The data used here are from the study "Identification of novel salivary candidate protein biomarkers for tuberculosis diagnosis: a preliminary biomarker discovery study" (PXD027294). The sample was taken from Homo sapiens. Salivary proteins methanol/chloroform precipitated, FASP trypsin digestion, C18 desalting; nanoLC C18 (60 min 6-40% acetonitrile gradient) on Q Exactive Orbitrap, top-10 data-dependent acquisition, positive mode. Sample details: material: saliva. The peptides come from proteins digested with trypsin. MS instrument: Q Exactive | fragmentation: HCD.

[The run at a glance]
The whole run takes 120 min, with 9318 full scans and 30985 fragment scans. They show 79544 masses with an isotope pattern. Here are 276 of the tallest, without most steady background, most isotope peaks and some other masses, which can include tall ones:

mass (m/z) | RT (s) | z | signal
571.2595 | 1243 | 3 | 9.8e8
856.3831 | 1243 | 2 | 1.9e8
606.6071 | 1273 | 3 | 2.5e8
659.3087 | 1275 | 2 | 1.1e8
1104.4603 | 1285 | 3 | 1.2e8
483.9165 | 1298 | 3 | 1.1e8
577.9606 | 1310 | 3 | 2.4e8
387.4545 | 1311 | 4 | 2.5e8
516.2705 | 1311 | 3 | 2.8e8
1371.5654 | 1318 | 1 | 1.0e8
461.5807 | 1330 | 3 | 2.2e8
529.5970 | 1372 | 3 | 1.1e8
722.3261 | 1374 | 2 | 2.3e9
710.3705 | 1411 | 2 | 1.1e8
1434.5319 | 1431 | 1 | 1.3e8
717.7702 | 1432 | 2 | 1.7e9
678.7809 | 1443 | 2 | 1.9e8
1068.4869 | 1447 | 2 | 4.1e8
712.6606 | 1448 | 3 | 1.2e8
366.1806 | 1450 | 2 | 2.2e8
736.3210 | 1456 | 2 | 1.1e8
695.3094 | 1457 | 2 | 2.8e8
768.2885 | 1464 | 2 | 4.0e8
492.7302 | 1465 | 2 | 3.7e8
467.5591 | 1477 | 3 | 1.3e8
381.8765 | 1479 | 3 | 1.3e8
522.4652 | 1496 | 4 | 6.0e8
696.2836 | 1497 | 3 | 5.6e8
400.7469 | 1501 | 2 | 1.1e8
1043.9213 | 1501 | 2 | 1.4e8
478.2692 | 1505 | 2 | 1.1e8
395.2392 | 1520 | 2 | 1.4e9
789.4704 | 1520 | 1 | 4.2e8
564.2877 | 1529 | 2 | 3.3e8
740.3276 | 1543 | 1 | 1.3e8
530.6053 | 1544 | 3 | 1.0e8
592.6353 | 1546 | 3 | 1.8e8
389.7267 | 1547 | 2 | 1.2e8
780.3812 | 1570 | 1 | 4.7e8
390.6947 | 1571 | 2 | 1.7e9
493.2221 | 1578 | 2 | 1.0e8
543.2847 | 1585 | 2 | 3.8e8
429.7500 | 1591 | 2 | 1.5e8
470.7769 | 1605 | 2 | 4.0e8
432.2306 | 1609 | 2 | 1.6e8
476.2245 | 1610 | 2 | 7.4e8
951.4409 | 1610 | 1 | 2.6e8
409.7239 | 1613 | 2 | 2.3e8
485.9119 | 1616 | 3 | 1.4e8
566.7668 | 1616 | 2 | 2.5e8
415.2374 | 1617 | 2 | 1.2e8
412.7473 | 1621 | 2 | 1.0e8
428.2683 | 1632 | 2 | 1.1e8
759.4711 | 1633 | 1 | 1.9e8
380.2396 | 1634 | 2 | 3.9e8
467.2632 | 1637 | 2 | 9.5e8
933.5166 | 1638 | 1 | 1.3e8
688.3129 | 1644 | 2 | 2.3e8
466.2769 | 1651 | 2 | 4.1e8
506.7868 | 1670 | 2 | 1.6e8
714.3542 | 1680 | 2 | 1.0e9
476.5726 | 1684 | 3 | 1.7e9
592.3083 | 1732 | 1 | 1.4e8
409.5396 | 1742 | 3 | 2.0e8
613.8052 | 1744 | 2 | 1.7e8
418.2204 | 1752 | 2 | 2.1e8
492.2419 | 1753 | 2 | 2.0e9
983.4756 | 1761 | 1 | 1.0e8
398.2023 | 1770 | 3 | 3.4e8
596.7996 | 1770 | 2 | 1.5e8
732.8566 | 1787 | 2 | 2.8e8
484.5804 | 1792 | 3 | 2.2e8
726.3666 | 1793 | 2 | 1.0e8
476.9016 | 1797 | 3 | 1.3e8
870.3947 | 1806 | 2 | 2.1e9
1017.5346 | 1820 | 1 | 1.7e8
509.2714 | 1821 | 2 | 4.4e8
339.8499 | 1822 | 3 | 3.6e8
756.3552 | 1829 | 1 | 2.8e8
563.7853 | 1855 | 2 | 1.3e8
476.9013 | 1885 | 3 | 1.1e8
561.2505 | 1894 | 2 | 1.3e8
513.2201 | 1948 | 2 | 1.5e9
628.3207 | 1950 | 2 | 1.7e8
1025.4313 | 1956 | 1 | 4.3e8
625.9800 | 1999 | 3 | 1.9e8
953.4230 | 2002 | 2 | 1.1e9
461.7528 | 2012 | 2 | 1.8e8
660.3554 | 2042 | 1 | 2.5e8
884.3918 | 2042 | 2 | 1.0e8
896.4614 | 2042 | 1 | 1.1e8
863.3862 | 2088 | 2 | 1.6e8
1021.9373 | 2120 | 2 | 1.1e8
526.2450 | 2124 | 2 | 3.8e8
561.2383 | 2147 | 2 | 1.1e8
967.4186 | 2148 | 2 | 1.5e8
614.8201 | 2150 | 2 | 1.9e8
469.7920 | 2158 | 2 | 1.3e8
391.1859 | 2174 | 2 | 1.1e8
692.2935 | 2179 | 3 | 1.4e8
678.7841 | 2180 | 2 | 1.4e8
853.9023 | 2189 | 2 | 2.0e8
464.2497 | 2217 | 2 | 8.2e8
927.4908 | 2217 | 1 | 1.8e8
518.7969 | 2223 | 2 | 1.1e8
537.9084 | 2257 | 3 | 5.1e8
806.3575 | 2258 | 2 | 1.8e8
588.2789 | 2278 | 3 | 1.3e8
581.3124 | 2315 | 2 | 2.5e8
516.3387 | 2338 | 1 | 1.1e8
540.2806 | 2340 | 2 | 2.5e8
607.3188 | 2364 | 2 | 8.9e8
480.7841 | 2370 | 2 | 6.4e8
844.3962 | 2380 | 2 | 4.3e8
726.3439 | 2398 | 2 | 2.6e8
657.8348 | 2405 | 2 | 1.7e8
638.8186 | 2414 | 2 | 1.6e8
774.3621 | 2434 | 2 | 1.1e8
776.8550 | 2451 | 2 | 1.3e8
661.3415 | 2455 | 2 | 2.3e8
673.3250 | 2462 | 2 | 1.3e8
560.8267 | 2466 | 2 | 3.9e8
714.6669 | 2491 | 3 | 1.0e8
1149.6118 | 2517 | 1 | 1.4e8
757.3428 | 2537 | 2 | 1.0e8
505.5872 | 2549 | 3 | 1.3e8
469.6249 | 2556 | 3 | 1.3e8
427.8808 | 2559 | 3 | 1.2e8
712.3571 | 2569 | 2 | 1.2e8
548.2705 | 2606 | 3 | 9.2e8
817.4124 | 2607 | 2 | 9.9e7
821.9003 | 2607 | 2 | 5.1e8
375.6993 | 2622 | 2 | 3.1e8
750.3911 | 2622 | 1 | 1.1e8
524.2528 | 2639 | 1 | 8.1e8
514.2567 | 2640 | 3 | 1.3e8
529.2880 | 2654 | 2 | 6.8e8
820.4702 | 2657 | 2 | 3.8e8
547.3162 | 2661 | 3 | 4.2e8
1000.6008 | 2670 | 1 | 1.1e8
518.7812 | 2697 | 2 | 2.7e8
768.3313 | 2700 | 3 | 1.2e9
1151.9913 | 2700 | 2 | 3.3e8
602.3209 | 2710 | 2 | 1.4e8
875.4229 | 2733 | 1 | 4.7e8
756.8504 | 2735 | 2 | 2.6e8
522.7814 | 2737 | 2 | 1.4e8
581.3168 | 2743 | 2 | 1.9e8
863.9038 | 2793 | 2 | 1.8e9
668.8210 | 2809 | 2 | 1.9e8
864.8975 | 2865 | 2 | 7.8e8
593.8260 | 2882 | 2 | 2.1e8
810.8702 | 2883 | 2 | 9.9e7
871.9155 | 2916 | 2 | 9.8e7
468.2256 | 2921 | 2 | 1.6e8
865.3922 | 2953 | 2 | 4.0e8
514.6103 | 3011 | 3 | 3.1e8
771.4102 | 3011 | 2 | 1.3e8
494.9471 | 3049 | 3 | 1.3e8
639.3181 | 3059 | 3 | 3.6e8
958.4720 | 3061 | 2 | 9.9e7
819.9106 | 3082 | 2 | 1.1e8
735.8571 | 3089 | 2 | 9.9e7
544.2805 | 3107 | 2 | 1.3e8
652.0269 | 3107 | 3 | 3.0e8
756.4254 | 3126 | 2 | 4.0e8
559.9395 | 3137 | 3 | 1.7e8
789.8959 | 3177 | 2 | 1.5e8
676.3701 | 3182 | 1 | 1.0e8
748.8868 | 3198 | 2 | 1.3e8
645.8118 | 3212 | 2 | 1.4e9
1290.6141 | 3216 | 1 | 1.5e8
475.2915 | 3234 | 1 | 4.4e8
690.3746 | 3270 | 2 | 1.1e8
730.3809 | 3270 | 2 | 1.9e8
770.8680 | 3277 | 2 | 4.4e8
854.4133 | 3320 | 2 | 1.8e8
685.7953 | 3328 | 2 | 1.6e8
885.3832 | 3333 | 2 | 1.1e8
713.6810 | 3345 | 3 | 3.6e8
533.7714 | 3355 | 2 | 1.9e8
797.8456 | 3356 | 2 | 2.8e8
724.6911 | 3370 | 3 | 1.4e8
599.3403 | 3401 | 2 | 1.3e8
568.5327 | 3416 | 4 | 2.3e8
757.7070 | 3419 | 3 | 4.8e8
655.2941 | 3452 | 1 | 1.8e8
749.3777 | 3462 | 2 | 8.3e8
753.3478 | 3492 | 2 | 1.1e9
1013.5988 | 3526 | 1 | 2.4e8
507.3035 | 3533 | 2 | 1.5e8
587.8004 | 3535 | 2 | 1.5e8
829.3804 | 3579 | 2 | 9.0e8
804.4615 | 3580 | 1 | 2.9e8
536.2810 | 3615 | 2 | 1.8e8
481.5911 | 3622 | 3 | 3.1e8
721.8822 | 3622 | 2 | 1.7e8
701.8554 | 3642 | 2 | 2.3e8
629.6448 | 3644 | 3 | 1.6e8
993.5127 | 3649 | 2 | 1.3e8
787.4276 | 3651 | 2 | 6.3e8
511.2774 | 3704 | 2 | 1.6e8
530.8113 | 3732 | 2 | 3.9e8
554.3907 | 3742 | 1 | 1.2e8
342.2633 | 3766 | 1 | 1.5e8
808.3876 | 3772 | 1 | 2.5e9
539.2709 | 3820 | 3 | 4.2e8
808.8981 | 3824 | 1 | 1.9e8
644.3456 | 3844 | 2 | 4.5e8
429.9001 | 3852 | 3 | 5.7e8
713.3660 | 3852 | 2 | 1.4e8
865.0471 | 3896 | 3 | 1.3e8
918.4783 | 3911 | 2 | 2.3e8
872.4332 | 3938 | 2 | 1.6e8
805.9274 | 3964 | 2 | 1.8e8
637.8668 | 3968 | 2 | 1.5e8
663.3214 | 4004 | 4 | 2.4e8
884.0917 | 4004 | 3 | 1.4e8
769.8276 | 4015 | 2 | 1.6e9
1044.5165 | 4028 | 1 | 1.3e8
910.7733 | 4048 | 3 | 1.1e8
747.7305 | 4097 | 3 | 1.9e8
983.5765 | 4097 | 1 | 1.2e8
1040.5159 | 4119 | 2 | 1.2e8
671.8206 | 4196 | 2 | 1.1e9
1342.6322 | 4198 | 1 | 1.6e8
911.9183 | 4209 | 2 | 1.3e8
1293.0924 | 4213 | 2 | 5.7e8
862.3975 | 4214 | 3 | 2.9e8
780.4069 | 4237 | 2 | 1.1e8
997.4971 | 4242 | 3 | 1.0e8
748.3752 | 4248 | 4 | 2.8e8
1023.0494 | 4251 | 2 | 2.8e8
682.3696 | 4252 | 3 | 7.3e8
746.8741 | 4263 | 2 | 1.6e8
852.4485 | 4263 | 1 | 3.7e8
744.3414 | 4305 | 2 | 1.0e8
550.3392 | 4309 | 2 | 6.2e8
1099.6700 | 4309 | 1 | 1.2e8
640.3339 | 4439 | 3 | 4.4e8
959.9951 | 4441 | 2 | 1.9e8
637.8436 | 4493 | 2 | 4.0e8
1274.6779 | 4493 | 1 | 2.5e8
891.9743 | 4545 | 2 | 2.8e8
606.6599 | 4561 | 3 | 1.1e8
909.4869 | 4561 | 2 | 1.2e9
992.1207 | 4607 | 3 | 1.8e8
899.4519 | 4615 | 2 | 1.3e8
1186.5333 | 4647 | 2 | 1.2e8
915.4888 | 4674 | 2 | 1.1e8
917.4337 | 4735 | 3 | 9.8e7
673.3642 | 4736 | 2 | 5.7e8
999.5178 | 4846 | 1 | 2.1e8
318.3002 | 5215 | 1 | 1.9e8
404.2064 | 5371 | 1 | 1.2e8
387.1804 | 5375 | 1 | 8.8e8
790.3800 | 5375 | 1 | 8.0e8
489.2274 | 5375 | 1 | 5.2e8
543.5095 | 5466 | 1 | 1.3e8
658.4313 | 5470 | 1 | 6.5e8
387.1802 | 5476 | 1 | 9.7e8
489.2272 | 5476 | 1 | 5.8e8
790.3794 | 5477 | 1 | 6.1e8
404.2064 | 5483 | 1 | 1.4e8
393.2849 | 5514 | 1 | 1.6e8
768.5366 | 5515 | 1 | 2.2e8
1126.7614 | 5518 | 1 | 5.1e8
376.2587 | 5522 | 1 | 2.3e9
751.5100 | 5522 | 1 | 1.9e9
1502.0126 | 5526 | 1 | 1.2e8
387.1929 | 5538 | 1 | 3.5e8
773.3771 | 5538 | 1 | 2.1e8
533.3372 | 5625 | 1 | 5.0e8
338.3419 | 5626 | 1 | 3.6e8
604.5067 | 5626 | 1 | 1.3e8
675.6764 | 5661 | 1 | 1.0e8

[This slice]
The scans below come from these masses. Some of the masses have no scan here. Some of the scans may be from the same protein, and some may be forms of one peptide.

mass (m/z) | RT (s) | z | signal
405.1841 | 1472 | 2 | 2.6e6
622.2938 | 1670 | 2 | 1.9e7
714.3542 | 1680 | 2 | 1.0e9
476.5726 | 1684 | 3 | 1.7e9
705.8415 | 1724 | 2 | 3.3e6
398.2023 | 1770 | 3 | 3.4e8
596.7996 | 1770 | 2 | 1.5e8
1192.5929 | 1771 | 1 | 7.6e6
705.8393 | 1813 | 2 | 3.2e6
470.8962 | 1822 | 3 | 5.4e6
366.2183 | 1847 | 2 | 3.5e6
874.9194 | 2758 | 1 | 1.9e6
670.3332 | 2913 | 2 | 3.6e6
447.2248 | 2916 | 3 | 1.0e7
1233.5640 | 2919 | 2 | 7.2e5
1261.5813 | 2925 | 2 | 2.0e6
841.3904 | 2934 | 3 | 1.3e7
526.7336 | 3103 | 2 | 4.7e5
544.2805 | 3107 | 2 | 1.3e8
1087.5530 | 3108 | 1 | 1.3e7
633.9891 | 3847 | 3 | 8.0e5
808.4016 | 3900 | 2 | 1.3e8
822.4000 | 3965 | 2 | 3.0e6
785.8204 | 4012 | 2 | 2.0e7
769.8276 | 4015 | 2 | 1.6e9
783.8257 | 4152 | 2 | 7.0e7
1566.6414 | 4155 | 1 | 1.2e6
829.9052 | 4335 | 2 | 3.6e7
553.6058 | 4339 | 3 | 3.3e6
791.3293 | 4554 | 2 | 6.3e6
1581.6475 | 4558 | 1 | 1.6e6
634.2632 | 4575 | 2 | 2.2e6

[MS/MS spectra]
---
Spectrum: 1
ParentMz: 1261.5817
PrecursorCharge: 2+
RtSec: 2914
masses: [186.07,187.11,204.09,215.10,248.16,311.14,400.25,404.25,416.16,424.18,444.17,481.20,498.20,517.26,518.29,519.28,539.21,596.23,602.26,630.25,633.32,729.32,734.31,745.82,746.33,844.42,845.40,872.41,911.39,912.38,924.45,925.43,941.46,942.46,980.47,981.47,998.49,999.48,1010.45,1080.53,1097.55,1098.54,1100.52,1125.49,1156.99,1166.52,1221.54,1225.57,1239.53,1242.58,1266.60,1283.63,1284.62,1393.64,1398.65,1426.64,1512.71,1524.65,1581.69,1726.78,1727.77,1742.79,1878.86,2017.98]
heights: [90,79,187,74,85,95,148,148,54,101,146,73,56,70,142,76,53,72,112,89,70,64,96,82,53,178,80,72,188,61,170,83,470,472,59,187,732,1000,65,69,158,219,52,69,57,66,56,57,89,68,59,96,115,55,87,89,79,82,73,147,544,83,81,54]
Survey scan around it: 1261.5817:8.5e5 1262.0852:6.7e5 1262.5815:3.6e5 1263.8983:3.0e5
Fragment matches:
- y2, 248.16
- y4, 404.25
- y5, 518.29
- y6, 633.32
- y8, 844.42
- y9, 941.46
- y10, 998.49
- y11, 1097.55
- y12, 1283.63
- y13, 1398.65
- y14, 1512.71
- y16, 1726.78
- b2, 311.14
- b7, 911.39
- b8, 1010.45
- b10, 1239.53
- b12, 1524.65
- b13, 1581.69
- y9-NH3, 924.45
- y10-H2O, 980.47
- y10-NH3, 981.47
- y11-NH3, 1080.53
- y12-NH3, 1266.60
- int(DV-CO), 187.11
- int(DV), 215.10
- int(NDW), 416.16
- int(PPND), 424.18
- int(DVND), 444.17
Putative IDs:
1. YFENGK[Carbamidomethyl]DVNDWVGPPNDNGVTK, probability 0.65
2. YFE[Carbamidomethyl]NGKDVNDWVGPPNDNGVTK, probability 0.05
From: Alpha-amylase 1A (AMY1A, P0DUB6), if the peptide is right

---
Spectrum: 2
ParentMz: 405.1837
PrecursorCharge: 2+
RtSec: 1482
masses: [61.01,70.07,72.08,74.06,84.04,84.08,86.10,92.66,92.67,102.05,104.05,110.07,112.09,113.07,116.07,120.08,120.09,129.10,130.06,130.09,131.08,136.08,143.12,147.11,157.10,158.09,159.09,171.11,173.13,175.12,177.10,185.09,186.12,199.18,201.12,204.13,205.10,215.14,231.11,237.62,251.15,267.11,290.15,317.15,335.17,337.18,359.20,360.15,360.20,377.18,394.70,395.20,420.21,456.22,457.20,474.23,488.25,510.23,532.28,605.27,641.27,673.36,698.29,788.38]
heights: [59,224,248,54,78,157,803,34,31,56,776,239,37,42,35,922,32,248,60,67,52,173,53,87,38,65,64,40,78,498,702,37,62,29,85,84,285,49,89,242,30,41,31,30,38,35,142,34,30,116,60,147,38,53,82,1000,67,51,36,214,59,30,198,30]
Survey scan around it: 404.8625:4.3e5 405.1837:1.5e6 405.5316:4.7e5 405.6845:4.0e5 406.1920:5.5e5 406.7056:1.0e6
Fragment matches:
- y1, 175.12
- y2, 290.15
- y3, 377.18
- y4, 474.23
- y4^2, 237.62
- y5, 605.27
- b2, 205.10
- y1-NH3, 158.09
- y3-NH3, 360.15
- y4-H2O, 456.22
- y4-NH3, 457.20
- a2, 177.10
- int(PS-CO), 157.10
- int(PS), 185.09
- immonium P, 70.07
- immonium M, 104.05
- immonium R-NH3, 112.09
- immonium F, 120.08
Putative IDs:
1. GFMPSDR, probability 0.98
From: Alpha-amylase 1A (AMY1A, P0DUB6) (or a close relative)

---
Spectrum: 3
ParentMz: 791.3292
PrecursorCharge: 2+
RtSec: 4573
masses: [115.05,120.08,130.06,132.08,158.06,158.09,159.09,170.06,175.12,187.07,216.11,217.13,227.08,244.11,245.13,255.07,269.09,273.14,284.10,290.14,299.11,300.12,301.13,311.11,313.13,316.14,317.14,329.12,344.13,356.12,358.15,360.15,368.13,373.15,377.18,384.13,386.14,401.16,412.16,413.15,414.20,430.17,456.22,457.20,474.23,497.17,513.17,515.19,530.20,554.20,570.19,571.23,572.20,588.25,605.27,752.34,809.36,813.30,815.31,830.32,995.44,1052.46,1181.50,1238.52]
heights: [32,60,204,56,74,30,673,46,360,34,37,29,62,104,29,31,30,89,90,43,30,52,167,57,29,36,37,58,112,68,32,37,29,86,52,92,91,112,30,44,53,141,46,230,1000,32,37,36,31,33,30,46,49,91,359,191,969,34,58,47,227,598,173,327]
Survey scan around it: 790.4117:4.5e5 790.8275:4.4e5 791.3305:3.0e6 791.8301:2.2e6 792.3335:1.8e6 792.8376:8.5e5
Relative to scan 2, this peptide measures about 772.29 Da heavier. Recurring here: that scan's y1, y2, y3, y4 and y5.
Fragment matches:
- y1, 175.12
- y2, 290.14
- y3, 377.18
- y4, 474.23
- y5, 605.27
- y6, 752.34
- y7, 809.36
- y8, 995.44
- y9, 1052.46
- y10, 1181.50
- y11, 1238.52
- b1, 158.06
- b2, 344.13
- b3, 401.16
- b4, 530.20
- b7, 830.32
- y1-NH3, 158.09
- y3-NH3, 360.15
- y4-H2O, 456.22
- y4-NH3, 457.20
- y5-NH3, 588.25
- b3-NH3, 384.13
- b4-NH3, 513.17
- b5-NH3, 570.19
- a2, 316.14
- int(GE), 187.07
- int(PSD), 300.12
- int(GWG), 301.13
- int(WGE), 373.15
- int(WGEG), 430.17
- immonium F, 120.08
- immonium W, 159.09
Putative IDs:
1. [Carbamyl]-NWGEGWGFMPSDR, probability 0.85
From: Alpha-amylase 1A (AMY1A, P0DUB6) (or a close relative)

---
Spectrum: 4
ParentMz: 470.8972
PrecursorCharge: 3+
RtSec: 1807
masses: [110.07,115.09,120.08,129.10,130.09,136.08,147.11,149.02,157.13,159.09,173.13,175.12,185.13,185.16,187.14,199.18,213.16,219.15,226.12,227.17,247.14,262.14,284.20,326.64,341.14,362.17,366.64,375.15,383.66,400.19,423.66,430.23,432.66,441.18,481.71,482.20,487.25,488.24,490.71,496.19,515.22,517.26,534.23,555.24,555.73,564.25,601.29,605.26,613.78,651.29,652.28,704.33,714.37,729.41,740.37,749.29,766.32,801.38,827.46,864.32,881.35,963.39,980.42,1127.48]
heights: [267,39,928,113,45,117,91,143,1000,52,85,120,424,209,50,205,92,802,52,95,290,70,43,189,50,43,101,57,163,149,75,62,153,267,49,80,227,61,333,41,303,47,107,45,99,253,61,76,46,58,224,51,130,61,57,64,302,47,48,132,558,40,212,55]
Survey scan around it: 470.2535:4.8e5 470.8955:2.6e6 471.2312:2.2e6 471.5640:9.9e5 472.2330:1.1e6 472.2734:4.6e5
Fragment matches:
- y1, 175.12
- y3, 400.19
- y4, 515.22
- y5, 652.28
- y5^2, 326.64
- y6, 766.32
- y6^2, 383.66
- y7, 881.35
- y7^2, 441.18
- y8, 980.42
- y8^2, 490.71
- y9, 1127.48
- y9^2, 564.25
- y10^2, 613.78
- b2, 185.13
- b3, 284.20
- y6-NH3, 749.29
- y6-NH3^2, 375.15
- y7-NH3, 864.32
- y7-NH3^2, 432.66
- y8-NH3, 963.39
- y8-H2O^2, 481.71
- y8-NH3^2, 482.20
- y9-H2O^2, 555.24
- y9-NH3^2, 555.73
- y10-NH3^2, 605.26
- a2, 157.13
- int(LV-CO), 185.16
- int(LV), 213.16
- int(VF-CO), 219.15
- int(VF), 247.14
- int(FVD), 362.17
- immonium H, 110.07
- immonium F, 120.08
Putative IDs:
1. ALVFVDNHDN[Ammonia-loss]QR, probability 0.60
2. ALVFVDNHDNQ[Ammonia-loss]R, probability 0.15
From: Alpha-amylase 1A (AMY1A, P0DUB6) (or a close relative), if the peptide is right

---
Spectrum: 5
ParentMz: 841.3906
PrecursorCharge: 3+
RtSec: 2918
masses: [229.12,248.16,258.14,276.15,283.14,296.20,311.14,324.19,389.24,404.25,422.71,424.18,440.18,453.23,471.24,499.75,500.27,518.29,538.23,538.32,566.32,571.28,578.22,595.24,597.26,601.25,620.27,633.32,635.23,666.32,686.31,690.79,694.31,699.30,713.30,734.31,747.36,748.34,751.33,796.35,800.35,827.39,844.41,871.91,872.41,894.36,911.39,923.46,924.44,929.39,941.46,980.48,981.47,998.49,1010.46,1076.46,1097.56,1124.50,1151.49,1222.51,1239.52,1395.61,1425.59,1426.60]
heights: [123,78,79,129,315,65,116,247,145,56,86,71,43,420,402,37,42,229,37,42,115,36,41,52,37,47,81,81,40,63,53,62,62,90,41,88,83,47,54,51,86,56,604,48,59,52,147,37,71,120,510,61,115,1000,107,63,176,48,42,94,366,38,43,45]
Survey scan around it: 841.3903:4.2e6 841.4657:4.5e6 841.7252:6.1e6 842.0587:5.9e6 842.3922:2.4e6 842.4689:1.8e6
Fragment matches:
- y2, 248.16
- y4, 404.25
- y5, 518.29
- y6, 633.32
- y7, 747.36
- y8, 844.41
- y8^2, 422.71
- y9, 941.46
- y9^2, 471.24
- y10, 998.49
- y10^2, 499.75
- y11, 1097.56
- b2, 311.14
- b3, 440.18
- b6, 796.35
- b7, 911.39
- b8, 1010.46
- b9, 1124.50
- b10, 1239.52
- b10^2, 620.27
- b11, 1425.59
- b11^2, 713.30
- y8-NH3, 827.39
- y9-H2O, 923.46
- y9-NH3, 924.44
- y10-H2O, 980.48
- y10-NH3, 981.47
- y14-NH3^2, 748.34
- b7-NH3, 894.36
- b10-NH3, 1222.51
- a2, 283.14
- int(PPND), 424.18
- int(PPNDNG), 595.24
- int(PNDNGV), 597.26
- b11 isotope, 1426.60
Putative IDs:
1. YFENGK[Carbamidomethyl]DVNDWVGPPNDNGVTK, probability 0.70
From: Alpha-amylase 1A (AMY1A, P0DUB6), if the peptide is right

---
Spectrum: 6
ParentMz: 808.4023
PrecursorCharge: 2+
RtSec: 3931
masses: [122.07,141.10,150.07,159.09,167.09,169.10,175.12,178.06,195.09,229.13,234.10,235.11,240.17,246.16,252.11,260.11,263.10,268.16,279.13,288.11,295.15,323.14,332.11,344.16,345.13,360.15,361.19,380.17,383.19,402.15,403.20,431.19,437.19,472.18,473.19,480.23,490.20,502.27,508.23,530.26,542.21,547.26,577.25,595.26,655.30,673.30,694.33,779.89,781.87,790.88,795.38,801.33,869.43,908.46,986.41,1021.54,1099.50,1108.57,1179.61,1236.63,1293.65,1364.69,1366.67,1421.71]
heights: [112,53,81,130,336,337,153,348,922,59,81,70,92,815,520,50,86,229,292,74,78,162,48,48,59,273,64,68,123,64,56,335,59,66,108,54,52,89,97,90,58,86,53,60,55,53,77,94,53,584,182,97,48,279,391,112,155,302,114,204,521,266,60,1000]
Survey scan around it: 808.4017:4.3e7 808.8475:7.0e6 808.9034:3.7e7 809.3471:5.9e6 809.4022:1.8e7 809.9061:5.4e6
Fragment matches:
- y1, 175.12
- y2, 246.16
- y4, 547.26
- y5, 694.33
- y6, 795.38
- y7, 908.46
- y8, 1021.54
- y9, 1108.57
- y10, 1179.61
- y11, 1236.63
- y12, 1293.65
- y13, 1364.69
- y14, 1421.71
- y15^2, 779.89
- b2, 195.09
- b3, 252.11
- b4, 323.14
- b5, 380.17
- b6, 437.19
- b7, 508.23
- b8, 595.26
- y2-NH3, 229.13
- y3-NH3, 344.16
- y8-H2O^2, 502.27
- b3-H2O, 234.10
- b8-H2O, 577.25
- a2, 167.09
- a4, 295.15
- a7, 480.23
- immonium W, 159.09
Putative IDs:
1. GHGAGGASILTFWDAR, probability 0.99
From: Alpha-amylase 1A (AMY1A, P0DUB6) (or a close relative)

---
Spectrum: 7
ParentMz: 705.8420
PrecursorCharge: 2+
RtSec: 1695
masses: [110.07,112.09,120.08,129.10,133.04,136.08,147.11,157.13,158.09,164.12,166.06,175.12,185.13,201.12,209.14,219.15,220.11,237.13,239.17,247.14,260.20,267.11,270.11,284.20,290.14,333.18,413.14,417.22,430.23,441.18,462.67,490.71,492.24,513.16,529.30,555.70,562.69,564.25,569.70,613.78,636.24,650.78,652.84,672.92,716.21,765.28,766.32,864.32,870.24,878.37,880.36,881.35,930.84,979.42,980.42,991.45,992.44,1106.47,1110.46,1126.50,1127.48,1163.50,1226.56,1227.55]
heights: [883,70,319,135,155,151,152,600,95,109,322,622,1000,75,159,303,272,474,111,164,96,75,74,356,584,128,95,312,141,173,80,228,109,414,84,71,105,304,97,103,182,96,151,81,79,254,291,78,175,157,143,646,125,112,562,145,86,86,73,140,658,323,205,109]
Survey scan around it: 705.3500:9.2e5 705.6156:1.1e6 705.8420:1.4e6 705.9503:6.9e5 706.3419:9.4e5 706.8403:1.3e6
Fragment matches:
- y1, 175.12
- y3, 417.22
- y6, 766.32
- y7, 881.35
- y7^2, 441.18
- y8, 980.42
- y8^2, 490.71
- y9, 1127.48
- y9^2, 564.25
- y10, 1226.56
- y10^2, 613.78
- b2, 185.13
- b3, 284.20
- y1-NH3, 158.09
- y7-NH3, 864.32
- y9-NH3, 1110.46
- a2, 157.13
- int(VF-CO), 219.15
- int(VF), 247.14
- immonium H, 110.07
- immonium R-NH3, 112.09
- immonium F, 120.08
Putative IDs:
1. ALVFVDN[Ammonia-loss]HDNQR, probability 0.70
From: Alpha-amylase 1A (AMY1A, P0DUB6) (or a close relative), if the peptide is right

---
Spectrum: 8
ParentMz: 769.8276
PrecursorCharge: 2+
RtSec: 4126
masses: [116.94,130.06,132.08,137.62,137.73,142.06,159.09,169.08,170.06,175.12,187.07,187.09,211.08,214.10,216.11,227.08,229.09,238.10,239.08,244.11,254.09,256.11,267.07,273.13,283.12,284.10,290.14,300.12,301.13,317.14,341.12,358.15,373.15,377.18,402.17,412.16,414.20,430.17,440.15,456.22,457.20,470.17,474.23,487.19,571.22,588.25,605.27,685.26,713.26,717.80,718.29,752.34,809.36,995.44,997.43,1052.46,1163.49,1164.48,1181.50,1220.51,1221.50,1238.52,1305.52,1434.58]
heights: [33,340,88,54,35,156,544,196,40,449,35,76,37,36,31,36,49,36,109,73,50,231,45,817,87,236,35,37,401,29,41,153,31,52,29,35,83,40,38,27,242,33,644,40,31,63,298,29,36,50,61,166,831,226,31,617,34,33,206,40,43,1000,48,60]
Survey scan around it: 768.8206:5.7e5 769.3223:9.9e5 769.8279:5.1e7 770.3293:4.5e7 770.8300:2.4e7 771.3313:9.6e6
Against scan 3, the neutral mass is about 43.00 Da lighter. Recurring here: scan 3's y4, y5, y6, y7, y8, y9, y10 and y11. Shifted by that mass: that scan's b2 to 301.13, b3 to 358.15, b4 to 487.19.
Fragment matches:
- y1, 175.12
- y2, 290.14
- y3, 377.18
- y4, 474.23
- y5, 605.27
- y6, 752.34
- y7, 809.36
- y8, 995.44
- y9, 1052.46
- y10, 1181.50
- y11, 1238.52
- b2, 301.13
- b3, 358.15
- b4, 487.19
- y4-H2O, 456.22
- y4-NH3, 457.20
- y5-NH3, 588.25
- y10-H2O, 1163.49
- y10-NH3, 1164.48
- y11-H2O, 1220.51
- y11-NH3, 1221.50
- b2-H2O, 283.12
- b2-NH3, 284.10
- b3-NH3, 341.12
- b4-NH3, 470.17
- b6-NH3, 713.26
- a2, 273.13
- int(GE), 187.07
- int(PSD), 300.12
- int(WGE), 373.15
- int(WGEG), 430.17
- immonium W, 159.09
Putative IDs:
1. NWGEGWGFMPSDR, probability 0.99
From: Alpha-amylase 1A (AMY1A, P0DUB6) (or a close relative)

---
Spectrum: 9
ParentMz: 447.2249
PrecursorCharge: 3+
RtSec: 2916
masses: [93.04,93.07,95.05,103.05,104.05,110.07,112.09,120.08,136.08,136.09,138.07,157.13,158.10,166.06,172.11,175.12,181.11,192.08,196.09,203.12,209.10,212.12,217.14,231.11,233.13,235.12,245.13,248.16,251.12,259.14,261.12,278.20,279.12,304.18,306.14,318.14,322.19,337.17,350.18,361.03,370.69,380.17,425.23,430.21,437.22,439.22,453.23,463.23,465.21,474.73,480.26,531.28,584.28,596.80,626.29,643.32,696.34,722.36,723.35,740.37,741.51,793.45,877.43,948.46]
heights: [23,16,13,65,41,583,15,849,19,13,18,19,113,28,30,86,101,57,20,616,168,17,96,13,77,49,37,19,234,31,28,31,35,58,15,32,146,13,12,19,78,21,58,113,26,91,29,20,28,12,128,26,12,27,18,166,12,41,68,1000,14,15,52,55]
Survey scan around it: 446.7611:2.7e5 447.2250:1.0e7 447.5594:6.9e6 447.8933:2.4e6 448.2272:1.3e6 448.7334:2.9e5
Fragment matches:
- y1, 175.12
- y3^2, 212.12
- y4, 480.26
- y5, 643.32
- y6, 740.37
- y6^2, 370.69
- y7, 877.43
- y7^2, 439.22
- y8, 948.46
- y8^2, 474.73
- y9^2, 531.28
- y10^2, 596.80
- b2, 279.12
- b4, 463.23
- y2-NH3, 259.14
- y3-H2O^2, 203.12
- y5-NH3, 626.29
- y6-H2O, 722.36
- y6-NH3, 723.35
- y7-H2O^2, 430.21
- a2, 251.12
- int(AH-CO), 181.11
- int(AH), 209.10
- int(ML-CO), 217.14
- int(PY-CO), 233.13
- int(HP), 235.12
- int(ML), 245.13
- int(PY), 261.12
- int(GFT), 306.14
- int(PYG), 318.14
- int(LAH), 322.19
- int(MLAH), 453.23
- int(PYGF), 465.21
- immonium M, 104.05
- immonium H, 110.07
- immonium R-NH3, 112.09
- immonium F, 120.08
- immonium Y, 136.08
Putative IDs:
1. FMLAHPYGFTR, probability 0.99
From: Alpha-amylase 1A (AMY1A, P0DUB6) (or a close relative)

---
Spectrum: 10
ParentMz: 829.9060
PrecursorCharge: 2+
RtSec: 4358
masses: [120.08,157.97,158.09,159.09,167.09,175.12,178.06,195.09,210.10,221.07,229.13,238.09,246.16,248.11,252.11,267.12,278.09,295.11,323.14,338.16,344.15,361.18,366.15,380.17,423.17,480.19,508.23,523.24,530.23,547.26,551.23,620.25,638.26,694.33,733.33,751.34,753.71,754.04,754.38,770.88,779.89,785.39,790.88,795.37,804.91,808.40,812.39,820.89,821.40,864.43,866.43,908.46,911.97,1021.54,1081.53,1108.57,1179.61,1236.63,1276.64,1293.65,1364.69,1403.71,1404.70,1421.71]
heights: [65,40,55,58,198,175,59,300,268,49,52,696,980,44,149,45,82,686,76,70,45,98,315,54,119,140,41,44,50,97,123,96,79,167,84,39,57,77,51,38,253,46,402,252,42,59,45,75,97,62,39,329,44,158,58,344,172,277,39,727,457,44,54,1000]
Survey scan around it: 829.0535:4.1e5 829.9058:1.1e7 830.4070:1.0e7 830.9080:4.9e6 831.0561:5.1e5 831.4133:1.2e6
Relative to scan 6, this peptide measures about 43.01 Da heavier. The peaks in common include that scan's y8, y9, y10, y11, y12, y13, y14 and y15^2. Moved by the same mass: scan 6's b2 to 238.09, b3 to 295.11, b4 to 366.15, b5 to 423.17, b6 to 480.19.
Fragment matches:
- y1, 175.12
- y2, 246.16
- y3, 361.18
- y4, 547.26
- y5, 694.33
- y6, 795.37
- y7, 908.46
- y8, 1021.54
- y9, 1108.57
- y10, 1179.61
- y11, 1236.63
- y12, 1293.65
- y13, 1364.69
- y14, 1421.71
- y15^2, 779.89
- b2, 238.09
- b3, 295.11
- b4, 366.15
- b5, 423.17
- b6, 480.19
- b7, 551.23
- b8, 638.26
- b9, 751.34
- b10, 864.43
- y1-NH3, 158.09
- y2-NH3, 229.13
- y3-NH3, 344.15
- y4-NH3, 530.23
- y12-NH3, 1276.64
- y14-H2O, 1403.71
- y15-H2O^2, 770.88
- b8-H2O, 620.25
- b9-H2O, 733.33
- a2, 210.10
- a3, 267.12
- a4, 338.16
- a7, 523.24
- precursor-H2O^2, 820.89
- int(HG-CO), 167.09
- int(HG), 195.09
- int(HGAG), 323.14
- immonium F, 120.08
- immonium W, 159.09
- precursor-H2O^2 isotope, 821.40
- y14-H2O isotope, 1404.70
Putative IDs:
1. [Carbamyl]-GHGAGGASILTFWDAR, probability 0.90
From: Alpha-amylase 1A (AMY1A, P0DUB6) (or a close relative)

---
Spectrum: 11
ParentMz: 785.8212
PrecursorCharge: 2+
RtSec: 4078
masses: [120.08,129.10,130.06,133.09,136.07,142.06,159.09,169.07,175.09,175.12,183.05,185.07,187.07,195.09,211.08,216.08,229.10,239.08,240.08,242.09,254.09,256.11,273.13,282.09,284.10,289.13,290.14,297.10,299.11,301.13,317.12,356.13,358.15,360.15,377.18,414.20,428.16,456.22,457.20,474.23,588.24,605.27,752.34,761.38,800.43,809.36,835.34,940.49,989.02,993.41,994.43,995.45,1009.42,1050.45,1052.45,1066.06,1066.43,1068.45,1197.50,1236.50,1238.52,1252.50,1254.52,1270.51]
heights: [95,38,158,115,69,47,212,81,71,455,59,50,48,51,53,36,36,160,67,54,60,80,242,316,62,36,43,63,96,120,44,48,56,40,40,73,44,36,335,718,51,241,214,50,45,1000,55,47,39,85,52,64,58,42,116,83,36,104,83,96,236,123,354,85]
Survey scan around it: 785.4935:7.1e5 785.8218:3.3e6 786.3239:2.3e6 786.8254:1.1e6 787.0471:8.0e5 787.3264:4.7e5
Compared with scan 8, this peptide measures about 31.99 Da heavier. Shared peaks include scan 8's y1, y2, y3, y4, y5, y6 and y7.
Fragment matches:
- y1, 175.12
- y2, 290.14
- y3, 377.18
- y4, 474.23
- y5, 605.27
- y6, 752.34
- y7, 809.36
- y9, 1068.45
- y10, 1197.50
- y11, 1254.52
- b2, 317.12
- y3-NH3, 360.15
- y4-H2O, 456.22
- y4-NH3, 457.20
- y5-NH3, 588.24
- y8-H2O, 993.41
- y9-H2O, 1050.45
- y11-H2O, 1236.50
- b2-H2O, 299.11
- b3-H2O, 356.13
- a2, 289.13
- int(GE), 187.07
- immonium F, 120.08
- immonium W, 159.09
Putative IDs:
1. NW[Oxidation]GEGW[Oxidation]GFMPSDR, probability 0.70
From: Alpha-amylase 1A (AMY1A, P0DUB6) (or a close relative), if the peptide is right

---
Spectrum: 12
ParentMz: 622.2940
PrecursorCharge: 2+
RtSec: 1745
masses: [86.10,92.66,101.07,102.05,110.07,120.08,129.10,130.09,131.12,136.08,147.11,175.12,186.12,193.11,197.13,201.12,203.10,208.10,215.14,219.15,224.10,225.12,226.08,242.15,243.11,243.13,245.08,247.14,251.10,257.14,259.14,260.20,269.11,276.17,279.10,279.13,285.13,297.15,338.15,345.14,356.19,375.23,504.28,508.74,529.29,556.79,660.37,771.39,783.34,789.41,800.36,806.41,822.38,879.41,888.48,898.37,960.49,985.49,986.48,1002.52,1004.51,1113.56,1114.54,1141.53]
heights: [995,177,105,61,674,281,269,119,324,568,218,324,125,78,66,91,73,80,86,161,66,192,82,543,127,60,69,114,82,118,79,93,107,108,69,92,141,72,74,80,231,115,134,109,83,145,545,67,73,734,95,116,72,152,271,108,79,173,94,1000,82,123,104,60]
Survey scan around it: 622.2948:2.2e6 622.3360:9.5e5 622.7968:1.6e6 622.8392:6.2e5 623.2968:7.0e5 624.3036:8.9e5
Fragment matches:
- y1, 175.12
- y6, 783.34
- y7, 898.37
- b2, 247.14
- a2, 219.15
- immonium Q, 101.07
- immonium H, 110.07
- immonium F, 120.08
Putative IDs:
1. VFVDNHDNQR, probability 0.45
From: Alpha-amylase 1A (AMY1A, P0DUB6) (or a close relative), if the peptide is right

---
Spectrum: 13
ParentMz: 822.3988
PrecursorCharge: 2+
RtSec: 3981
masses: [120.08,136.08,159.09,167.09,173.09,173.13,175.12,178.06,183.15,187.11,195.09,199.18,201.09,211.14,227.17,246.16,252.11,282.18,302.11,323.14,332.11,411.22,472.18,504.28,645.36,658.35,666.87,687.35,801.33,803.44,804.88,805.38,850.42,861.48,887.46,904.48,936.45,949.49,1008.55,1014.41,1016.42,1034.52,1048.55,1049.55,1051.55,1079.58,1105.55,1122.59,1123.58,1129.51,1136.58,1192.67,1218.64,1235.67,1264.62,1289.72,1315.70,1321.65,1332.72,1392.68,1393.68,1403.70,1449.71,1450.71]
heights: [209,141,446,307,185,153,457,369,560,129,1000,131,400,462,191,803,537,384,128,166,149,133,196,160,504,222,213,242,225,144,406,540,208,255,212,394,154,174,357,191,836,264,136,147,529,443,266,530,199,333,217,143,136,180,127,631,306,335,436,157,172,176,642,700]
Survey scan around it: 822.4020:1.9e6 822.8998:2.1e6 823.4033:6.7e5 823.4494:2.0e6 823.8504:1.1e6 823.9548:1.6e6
Relative to scan 6, the neutral mass is about 27.99 Da heavier. The peaks in common include scan 6's b2, b3, b4, y1 and y2. Shifted by that mass: scan 6's y7 to 936.45, y9 to 1136.58, y11 to 1264.62, y12 to 1321.65, y13 to 1392.68.
Fragment matches:
- y1, 175.12
- y2, 246.16
- y7, 936.45
- y9, 1136.58
- y11, 1264.62
- y12, 1321.65
- y13, 1392.68
- y14, 1449.71
- b2, 195.09
- b3, 252.11
- b4, 323.14
- a2, 167.09
- immonium F, 120.08
- immonium W, 159.09
- y13 isotope, 1393.68
- y14 isotope, 1450.71
Putative IDs:
1. GHGAGGASILT[Formyl]FWDAR, probability 0.80
From: Alpha-amylase 1A (AMY1A, P0DUB6) (or a close relative), if the peptide is right

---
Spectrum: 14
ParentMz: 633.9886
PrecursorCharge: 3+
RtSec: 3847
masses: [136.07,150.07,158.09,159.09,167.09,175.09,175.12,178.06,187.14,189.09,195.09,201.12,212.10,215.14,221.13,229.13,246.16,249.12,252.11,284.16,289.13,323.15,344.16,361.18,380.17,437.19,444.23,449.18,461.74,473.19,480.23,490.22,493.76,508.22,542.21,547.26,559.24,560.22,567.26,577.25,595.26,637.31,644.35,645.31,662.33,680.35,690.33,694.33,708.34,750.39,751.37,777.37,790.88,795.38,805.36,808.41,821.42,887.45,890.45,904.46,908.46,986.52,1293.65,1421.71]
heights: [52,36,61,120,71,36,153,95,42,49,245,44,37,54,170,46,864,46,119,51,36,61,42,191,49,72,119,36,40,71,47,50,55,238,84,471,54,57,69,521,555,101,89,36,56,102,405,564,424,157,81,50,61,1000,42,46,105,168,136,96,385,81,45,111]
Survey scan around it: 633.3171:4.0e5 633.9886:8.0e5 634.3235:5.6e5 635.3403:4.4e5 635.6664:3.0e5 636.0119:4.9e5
Relative to scan 6, this peptide measures about 284.15 Da heavier. Recurring here: that scan's y1, y2, y4, y5, y6, y7, y12 and y14.
Fragment matches:
- y1, 175.12
- y2, 246.16
- y3, 361.18
- y4, 547.26
- y5, 694.33
- y6, 795.38
- y7, 908.46
- y12, 1293.65
- y14, 1421.71
- y16^2, 808.41
- y1-NH3, 158.09
- y2-NH3, 229.13
- y3-NH3, 344.16
- y6-H2O, 777.37
- y7-H2O, 890.45
- int(GH-CO), 167.09
- int(LT-CO), 187.14
- int(GH), 195.09
- int(SI), 201.12
- int(LT), 215.14
- int(TF-CO), 221.13
- int(TF), 249.12
- int(GHG), 252.11
- int(GHGA), 323.15
- int(FWD), 449.18
- immonium W, 159.09
Putative IDs:
1. QRGHGAGGASILTFWDAR, probability 0.99
From: Alpha-amylase 1A (AMY1A, P0DUB6) (or a close relative)

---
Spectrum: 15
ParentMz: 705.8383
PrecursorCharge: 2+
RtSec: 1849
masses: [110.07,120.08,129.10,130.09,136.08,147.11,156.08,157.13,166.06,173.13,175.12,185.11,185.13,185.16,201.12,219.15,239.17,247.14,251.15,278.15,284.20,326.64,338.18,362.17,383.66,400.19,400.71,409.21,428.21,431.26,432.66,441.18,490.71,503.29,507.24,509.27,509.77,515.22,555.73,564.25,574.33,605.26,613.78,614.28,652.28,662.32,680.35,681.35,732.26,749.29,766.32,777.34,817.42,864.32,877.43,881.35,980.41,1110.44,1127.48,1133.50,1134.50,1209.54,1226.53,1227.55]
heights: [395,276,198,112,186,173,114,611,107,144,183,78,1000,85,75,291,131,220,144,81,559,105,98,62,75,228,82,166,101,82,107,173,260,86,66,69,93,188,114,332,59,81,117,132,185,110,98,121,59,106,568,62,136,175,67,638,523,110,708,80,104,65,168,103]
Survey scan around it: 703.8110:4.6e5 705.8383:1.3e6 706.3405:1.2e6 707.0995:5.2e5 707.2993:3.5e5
Fragment matches:
- y1, 175.12
- y3, 400.19
- y4, 515.22
- y5, 652.28
- y6, 766.32
- y6^2, 383.66
- y7, 881.35
- y7^2, 441.18
- y8, 980.41
- y8^2, 490.71
- y9, 1127.48
- y9^2, 564.25
- y10^2, 613.78
- b2, 185.13
- b3, 284.20
- b4, 431.26
- y6-NH3, 749.29
- y7-NH3, 864.32
- y7-NH3^2, 432.66
- y9-NH3^2, 555.73
- y10-NH3^2, 605.26
- a2, 157.13
- int(VF-CO), 219.15
- int(VF), 247.14
- int(FVD), 362.17
- immonium H, 110.07
- immonium F, 120.08
- y10^2 isotope, 614.28
Putative IDs:
1. ALVFVDNHDN[Ammonia-loss]QR, probability 0.60
2. ALVFVDNHDNQ[Ammonia-loss]R, probability 0.15
From: Alpha-amylase 1A (AMY1A, P0DUB6) (or a close relative), if the peptide is right

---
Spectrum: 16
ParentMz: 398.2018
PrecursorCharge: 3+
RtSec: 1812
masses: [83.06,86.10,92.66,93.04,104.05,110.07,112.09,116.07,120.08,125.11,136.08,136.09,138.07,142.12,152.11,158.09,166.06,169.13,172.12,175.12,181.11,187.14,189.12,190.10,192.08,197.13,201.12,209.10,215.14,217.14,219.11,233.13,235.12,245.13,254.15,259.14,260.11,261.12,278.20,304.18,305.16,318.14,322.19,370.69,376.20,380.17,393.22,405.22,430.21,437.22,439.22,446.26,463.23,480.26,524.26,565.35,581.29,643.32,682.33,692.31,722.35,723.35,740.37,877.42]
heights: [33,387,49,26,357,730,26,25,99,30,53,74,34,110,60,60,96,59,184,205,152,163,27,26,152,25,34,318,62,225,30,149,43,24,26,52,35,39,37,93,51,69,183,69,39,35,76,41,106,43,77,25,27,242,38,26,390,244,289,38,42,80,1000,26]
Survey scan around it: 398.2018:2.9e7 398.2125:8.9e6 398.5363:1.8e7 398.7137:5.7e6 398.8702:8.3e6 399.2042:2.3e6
Compared with scan 9, the neutral mass is about 147.07 Da lighter. Recurring here: that scan's y1, y4, y5, y6, y6^2, y7 and y7^2.
Fragment matches:
- y1, 175.12
- y4, 480.26
- y5, 643.32
- y6, 740.37
- y6^2, 370.69
- y7, 877.42
- y7^2, 439.22
- b2, 245.13
- y1-NH3, 158.09
- y2-NH3, 259.14
- y3-H2O, 405.22
- y4-NH3, 463.23
- y6-NH3, 723.35
- y7-H2O^2, 430.21
- a2, 217.14
- int(AH-CO), 181.11
- int(AH), 209.10
- int(PY-CO), 233.13
- int(HP), 235.12
- int(PY), 261.12
- int(PYG), 318.14
- int(LAH), 322.19
- immonium L/I, 86.10
- immonium M, 104.05
- immonium H, 110.07
- immonium R-NH3, 112.09
- immonium F, 120.08
- immonium Y, 136.08
Putative IDs:
1. MLAHPYGFTR, probability 0.98
From: Alpha-amylase 1A (AMY1A, P0DUB6) (or a close relative)

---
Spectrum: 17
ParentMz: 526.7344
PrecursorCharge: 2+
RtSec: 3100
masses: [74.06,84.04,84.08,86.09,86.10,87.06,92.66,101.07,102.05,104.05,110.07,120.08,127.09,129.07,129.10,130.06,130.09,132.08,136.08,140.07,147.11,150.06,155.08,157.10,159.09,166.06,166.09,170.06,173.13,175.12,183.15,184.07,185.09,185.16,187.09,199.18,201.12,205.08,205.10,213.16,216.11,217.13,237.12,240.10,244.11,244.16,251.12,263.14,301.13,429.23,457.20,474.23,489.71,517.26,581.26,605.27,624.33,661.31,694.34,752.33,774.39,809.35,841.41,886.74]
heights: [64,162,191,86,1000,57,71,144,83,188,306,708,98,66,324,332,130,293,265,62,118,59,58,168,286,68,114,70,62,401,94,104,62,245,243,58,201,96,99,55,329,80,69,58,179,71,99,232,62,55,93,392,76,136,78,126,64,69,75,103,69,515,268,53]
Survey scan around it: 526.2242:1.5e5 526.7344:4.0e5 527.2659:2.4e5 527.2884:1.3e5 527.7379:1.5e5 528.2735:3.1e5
Compared with scan 2, the neutral mass is about 243.10 Da heavier. Recurring here: scan 2's y1, y4 and y5.
Fragment matches:
- y1, 175.12
- y4, 474.23
- y5, 605.27
- y6, 752.33
- y7, 809.35
- b2, 244.11
- b3, 301.13
- y4-NH3, 457.20
- y8-NH3^2, 489.71
- a2, 216.11
- immonium M, 104.05
- immonium F, 120.08
- immonium W, 159.09
Putative IDs:
1. GWGFMPSDR, probability 0.99
From: Alpha-amylase 1A (AMY1A, P0DUB6) (or a close relative)

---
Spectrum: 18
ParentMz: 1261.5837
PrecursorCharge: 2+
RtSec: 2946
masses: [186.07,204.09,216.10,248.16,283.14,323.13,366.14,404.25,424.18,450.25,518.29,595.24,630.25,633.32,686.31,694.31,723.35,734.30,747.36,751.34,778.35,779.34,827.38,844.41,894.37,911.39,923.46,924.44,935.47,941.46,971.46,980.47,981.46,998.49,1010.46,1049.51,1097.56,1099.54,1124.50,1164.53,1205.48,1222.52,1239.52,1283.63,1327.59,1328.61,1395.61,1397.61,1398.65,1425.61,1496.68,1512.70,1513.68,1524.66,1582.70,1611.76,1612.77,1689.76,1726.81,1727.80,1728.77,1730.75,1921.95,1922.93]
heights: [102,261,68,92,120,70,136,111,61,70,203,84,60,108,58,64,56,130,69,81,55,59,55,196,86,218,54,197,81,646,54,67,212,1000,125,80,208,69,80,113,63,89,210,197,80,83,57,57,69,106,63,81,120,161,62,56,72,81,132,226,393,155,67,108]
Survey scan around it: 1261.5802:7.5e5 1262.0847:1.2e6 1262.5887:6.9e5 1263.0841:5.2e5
Fragment matches:
- y2, 248.16
- y4, 404.25
- y5, 518.29
- y6, 633.32
- y7, 747.36
- y8, 844.41
- y9, 941.46
- y10, 998.49
- y11, 1097.56
- y12, 1283.63
- y13, 1398.65
- y14, 1512.70
- y15, 1611.76
- y16, 1726.81
- b7, 911.39
- b8, 1010.46
- b9, 1124.50
- b10, 1239.52
- b11, 1425.61
- b12, 1524.66
- y8-NH3, 827.38
- y9-H2O, 923.46
- y9-NH3, 924.44
- y10-H2O, 980.47
- y10-NH3, 981.46
- b6-H2O, 778.35
- b6-NH3, 779.34
- b7-NH3, 894.37
- a2, 283.14
- a11, 1397.61
- int(PPND), 424.18
- int(PPNDNG), 595.24
- y15 isotope, 1612.77
- y16 isotope, 1727.80
Putative IDs:
1. YFENGK[Carbamidomethyl]DVNDWVGPPNDNGVTK, probability 0.60
2. YFE[Carbamidomethyl]NGKDVNDWVGPPNDNGVTK, probability 0.05
From: Alpha-amylase 1A (AMY1A, P0DUB6), if the peptide is right

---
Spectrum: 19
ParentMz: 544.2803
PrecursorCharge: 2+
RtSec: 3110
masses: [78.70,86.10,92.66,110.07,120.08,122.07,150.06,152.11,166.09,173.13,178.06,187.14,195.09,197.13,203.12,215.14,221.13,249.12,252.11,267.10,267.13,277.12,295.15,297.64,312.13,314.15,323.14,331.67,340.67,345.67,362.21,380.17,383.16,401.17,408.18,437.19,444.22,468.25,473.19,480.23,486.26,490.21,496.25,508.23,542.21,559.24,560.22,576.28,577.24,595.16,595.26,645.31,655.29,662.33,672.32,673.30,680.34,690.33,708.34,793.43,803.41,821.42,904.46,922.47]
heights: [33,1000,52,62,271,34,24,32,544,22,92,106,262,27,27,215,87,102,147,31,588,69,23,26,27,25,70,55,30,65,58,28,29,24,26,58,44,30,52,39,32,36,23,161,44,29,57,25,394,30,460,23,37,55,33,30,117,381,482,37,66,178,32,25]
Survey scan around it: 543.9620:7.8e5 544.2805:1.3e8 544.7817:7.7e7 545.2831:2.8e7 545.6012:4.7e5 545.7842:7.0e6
Relative to scan 6, this peptide measures about 528.24 Da lighter. Recurring here: scan 6's b2, b3, b4, b5, b6, b7 and b8. Moved by the same mass: scan 6's y5 to 166.09 (y1 here), y6 to 267.13 (y2 here).
Fragment matches:
- y1, 166.09
- y2, 267.13
- b2, 195.09
- b3, 252.11
- b4, 323.14
- b5, 380.17
- b6, 437.19
- b7, 508.23
- b8, 595.26
- b9, 708.34
- b10, 821.42
- b11, 922.47
- y2-H2O, 249.12
- y3-H2O, 362.21
- b7-H2O, 490.21
- b8-H2O, 577.24
- b9-H2O, 690.33
- b9-H2O^2, 345.67
- b10-H2O, 803.41
- b11-H2O, 904.46
- a4, 295.15
- a7, 480.23
- a9, 680.34
- a10, 793.43
- int(LT-CO), 187.14
- int(LT-H2O), 197.13
- int(LT), 215.14
- immonium L/I, 86.10
- immonium H, 110.07
- immonium F, 120.08
Putative IDs:
1. GHGAGGASILTF, probability 0.99
From: Alpha-amylase 1A (AMY1A, P0DUB6) (or a close relative)

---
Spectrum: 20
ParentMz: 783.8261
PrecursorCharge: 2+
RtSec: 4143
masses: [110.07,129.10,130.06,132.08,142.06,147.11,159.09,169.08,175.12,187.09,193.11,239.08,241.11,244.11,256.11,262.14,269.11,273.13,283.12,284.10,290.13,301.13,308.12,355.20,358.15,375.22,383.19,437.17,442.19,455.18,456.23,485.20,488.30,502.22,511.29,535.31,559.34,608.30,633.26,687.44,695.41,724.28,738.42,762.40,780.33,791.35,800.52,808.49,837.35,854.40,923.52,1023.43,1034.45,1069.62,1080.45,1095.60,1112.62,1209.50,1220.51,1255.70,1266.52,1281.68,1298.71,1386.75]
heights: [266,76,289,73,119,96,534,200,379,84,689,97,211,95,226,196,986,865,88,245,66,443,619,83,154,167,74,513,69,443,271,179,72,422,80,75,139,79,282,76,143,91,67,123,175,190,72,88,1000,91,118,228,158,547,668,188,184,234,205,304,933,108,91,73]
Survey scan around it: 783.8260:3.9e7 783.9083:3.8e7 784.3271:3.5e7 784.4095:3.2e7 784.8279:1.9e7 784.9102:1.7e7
Relative to scan 8, the neutral mass is about 28.00 Da heavier. Recurring here: scan 8's b2, b3 and y1. Moved by the same mass: scan 8's y4 to 502.22, y5 to 633.26, y6 to 780.33, y7 to 837.35, y8 to 1023.43.
Fragment matches:
- y1, 175.12
- y4, 502.22
- y5, 633.26
- y6, 780.33
- y7, 837.35
- y8, 1023.43
- y9, 1080.45
- y10, 1209.50
- y11, 1266.52
- b2, 301.13
- b3, 358.15
- y4-NH3, 485.20
- b2-H2O, 283.12
- b2-NH3, 284.10
- a2, 273.13
- int(WG), 244.11
- immonium W, 159.09
Putative IDs:
1. NWGEGWGFMPS[Formyl]DR, probability 0.85
From: Alpha-amylase 1A (AMY1A, P0DUB6) (or a close relative)

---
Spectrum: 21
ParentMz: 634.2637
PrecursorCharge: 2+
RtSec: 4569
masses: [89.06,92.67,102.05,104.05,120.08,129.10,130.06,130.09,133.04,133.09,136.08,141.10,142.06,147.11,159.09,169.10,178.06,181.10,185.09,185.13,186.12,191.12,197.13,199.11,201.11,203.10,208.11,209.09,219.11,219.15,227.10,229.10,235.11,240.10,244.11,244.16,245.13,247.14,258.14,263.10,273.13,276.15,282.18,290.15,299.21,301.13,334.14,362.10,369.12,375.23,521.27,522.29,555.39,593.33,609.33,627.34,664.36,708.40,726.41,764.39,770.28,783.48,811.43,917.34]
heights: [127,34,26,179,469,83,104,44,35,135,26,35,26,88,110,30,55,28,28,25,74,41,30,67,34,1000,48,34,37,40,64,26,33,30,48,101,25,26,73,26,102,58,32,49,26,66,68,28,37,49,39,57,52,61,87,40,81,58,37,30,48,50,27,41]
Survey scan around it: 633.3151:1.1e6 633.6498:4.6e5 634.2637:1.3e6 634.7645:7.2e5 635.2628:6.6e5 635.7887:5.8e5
Fragment matches:
- y2, 203.10
- y3, 334.14
- b2, 301.13
- y2-H2O, 185.09
- b7-NH3, 770.28
- b8-NH3, 917.34
- a2, 273.13
- int(MP-CO), 201.11
- int(MP), 229.10
- int(WG), 244.11
- immonium E, 102.05
- immonium M, 104.05
- immonium F, 120.08
- immonium W, 159.09
Putative IDs:
1. NWGEGWGFMPS, probability 0.25
From: Alpha-amylase 1A (AMY1A, P0DUB6) (or a close relative), if the peptide is right

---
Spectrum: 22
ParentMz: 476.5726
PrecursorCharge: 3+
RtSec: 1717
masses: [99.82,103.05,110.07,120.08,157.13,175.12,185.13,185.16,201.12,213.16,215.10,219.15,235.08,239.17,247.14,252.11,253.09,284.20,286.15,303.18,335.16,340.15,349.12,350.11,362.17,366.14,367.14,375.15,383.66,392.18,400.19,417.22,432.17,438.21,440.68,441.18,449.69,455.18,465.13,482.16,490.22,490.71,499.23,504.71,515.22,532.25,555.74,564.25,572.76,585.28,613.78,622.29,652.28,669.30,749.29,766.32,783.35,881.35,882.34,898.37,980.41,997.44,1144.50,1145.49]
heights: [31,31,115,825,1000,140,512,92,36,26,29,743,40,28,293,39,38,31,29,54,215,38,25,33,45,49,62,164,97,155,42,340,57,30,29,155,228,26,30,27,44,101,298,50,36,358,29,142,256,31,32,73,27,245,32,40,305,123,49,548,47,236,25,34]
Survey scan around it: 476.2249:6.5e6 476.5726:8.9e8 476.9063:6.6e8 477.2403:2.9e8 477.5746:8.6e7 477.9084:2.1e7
Fragment matches:
- y1, 175.12
- y2, 303.18
- y3, 417.22
- y4, 532.25
- y5, 669.30
- y5^2, 335.16
- y6, 783.35
- y6^2, 392.18
- y7, 898.37
- y7^2, 449.69
- y8, 997.44
- y8^2, 499.23
- y9^2, 572.76
- y10^2, 622.29
- b2, 185.13
- b3, 284.20
- y2-NH3, 286.15
- y3-NH3, 400.19
- y4-NH3, 515.22
- y5-NH3, 652.28
- y6-NH3, 766.32
- y6-NH3^2, 383.66
- y7-NH3, 881.35
- y7-H2O^2, 440.68
- y7-NH3^2, 441.18
- y8-NH3, 980.41
- y8-H2O^2, 490.22
- y8-NH3^2, 490.71
- y9-NH3^2, 564.25
- y10-NH3^2, 613.78
- a2, 157.13
- int(LV-CO), 185.16
- int(LV), 213.16
- int(VD), 215.10
- int(VF-CO), 219.15
- int(VF), 247.14
- int(NH), 252.11
- int(HD), 253.09
- int(FVD), 362.17
- int(DNH), 367.14
- int(DNHD), 482.16
- immonium H, 110.07
- immonium F, 120.08
Putative IDs:
1. ALVFVDNHDNQR, probability 0.99
From: Alpha-amylase 1A (AMY1A, P0DUB6) (or a close relative)

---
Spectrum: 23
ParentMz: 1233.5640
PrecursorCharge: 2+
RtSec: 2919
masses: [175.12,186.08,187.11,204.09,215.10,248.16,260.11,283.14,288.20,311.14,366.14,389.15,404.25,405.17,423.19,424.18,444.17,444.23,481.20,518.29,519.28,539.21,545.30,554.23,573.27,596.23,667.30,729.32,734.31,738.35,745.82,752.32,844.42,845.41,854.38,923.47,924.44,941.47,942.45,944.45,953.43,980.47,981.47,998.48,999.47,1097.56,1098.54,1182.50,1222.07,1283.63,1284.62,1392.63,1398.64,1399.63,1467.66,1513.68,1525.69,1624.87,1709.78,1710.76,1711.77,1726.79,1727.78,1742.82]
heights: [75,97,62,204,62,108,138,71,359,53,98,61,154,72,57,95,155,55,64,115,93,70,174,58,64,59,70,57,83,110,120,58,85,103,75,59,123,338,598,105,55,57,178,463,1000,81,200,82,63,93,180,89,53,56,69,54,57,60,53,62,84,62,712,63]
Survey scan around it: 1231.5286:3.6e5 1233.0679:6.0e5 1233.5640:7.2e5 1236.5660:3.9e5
Fragment matches:
- y2, 248.16
- y4, 404.25
- y5, 519.28
- y8, 845.41
- y9, 942.45
- y10, 999.47
- y11, 1098.54
- y12, 1284.62
- y13, 1399.63
- y14, 1513.68
- y16, 1727.78
- b2, 311.14
- b4, 554.23
- b7, 854.38
- b8, 953.43
- b10, 1182.50
- b12, 1467.66
- y9-H2O, 924.44
- y10-H2O, 981.47
- y16-H2O, 1709.78
- y16-NH3, 1710.76
- a2, 283.14
- int(DV-CO), 187.11
- int(DV), 215.10
- int(PPND), 424.18
- int(DVND), 444.17
- int(PPNDN[Deamidated]), 539.21
- int(PPNDN[Deamidated]G), 596.23
- y16-NH3 isotope, 1711.77
Putative IDs:
1. YFENGKDVNDWVGPPNDN[Deamidated]GVTK, probability 0.75
2. YFENGKDVNDWVGPPN[Deamidated]DNGVTK, probability 0.15
From: Alpha-amylase 1A (AMY1A, P0DUB6)

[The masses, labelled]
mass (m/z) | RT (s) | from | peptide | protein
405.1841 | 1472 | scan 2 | GFMPSDR | AMY1A (or a close relative)
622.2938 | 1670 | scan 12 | VFVDNHDNQR (only a guess) | AMY1A (or a close relative), if the peptide is right
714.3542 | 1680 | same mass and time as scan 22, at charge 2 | ALVFVDNHDNQR | AMY1A (or a close relative)
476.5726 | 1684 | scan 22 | ALVFVDNHDNQR | AMY1A (or a close relative)
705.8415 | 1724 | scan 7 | ALVFVDN[Ammonia-loss]HDNQR (uncertain) | AMY1A (or a close relative), if the peptide is right
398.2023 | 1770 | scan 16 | MLAHPYGFTR | AMY1A (or a close relative)
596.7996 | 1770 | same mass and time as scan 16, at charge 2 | MLAHPYGFTR | AMY1A (or a close relative)
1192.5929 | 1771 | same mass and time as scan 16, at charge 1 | MLAHPYGFTR | AMY1A (or a close relative)
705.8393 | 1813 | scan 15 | ALVFVDNHDN[Ammonia-loss]QR (uncertain) | AMY1A (or a close relative), if the peptide is right
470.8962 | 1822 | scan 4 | ALVFVDNHDN[Ammonia-loss]QR (uncertain) | AMY1A (or a close relative), if the peptide is right
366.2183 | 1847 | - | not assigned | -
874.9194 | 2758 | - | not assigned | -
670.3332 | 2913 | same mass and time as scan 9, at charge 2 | FMLAHPYGFTR | AMY1A (or a close relative)
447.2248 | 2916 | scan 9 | FMLAHPYGFTR | AMY1A (or a close relative)
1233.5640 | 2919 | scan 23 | YFENGKDVNDWVGPPNDN[Deamidated]GVTK (site uncertain) | AMY1A
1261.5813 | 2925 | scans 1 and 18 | YFENGK[Carbamidomethyl]DVNDWVGPPNDNGVTK (uncertain) | AMY1A, if the peptide is right
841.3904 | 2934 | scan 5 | YFENGK[Carbamidomethyl]DVNDWVGPPNDNGVTK (uncertain) | AMY1A, if the peptide is right
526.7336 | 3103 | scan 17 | GWGFMPSDR | AMY1A (or a close relative)
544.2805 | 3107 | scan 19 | GHGAGGASILTF | AMY1A (or a close relative)
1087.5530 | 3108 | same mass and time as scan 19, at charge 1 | GHGAGGASILTF | AMY1A (or a close relative)
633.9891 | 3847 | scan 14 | QRGHGAGGASILTFWDAR | AMY1A (or a close relative)
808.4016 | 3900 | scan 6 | GHGAGGASILTFWDAR | AMY1A (or a close relative)
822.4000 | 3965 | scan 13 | GHGAGGASILT[Formyl]FWDAR (uncertain) | AMY1A (or a close relative), if the peptide is right
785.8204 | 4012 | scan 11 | NW[Oxidation]GEGW[Oxidation]GFMPSDR (uncertain) | AMY1A (or a close relative), if the peptide is right
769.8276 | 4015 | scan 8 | NWGEGWGFMPSDR | AMY1A (or a close relative)
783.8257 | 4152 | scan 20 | NWGEGWGFMPS[Formyl]DR | AMY1A (or a close relative)
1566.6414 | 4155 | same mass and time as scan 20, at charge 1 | NWGEGWGFMPS[Formyl]DR | AMY1A (or a close relative)
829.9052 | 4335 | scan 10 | [Carbamyl]-GHGAGGASILTFWDAR | AMY1A (or a close relative)
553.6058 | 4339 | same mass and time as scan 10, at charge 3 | [Carbamyl]-GHGAGGASILTFWDAR | AMY1A (or a close relative)
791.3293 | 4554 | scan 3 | [Carbamyl]-NWGEGWGFMPSDR | AMY1A (or a close relative)
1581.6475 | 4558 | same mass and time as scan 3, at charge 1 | [Carbamyl]-NWGEGWGFMPSDR | AMY1A (or a close relative)
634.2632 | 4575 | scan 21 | NWGEGWGFMPS (only a guess) | AMY1A (or a close relative), if the peptide is right

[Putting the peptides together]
- Scans 2, 3, 6, 8, 9, 10, 14, 16, 17, 19, 20, 22 and 23: 10 peptides of Alpha-amylase 1A (AMY1A, P0DUB6). These scans cover residues 294-334, 342-352 and 362-383 of its 511 residues. 9 of the peptides could also come from a close relative. Scans 1, 4, 5, 7, 11, 12, 13, 15, 18 and 21 may belong here too.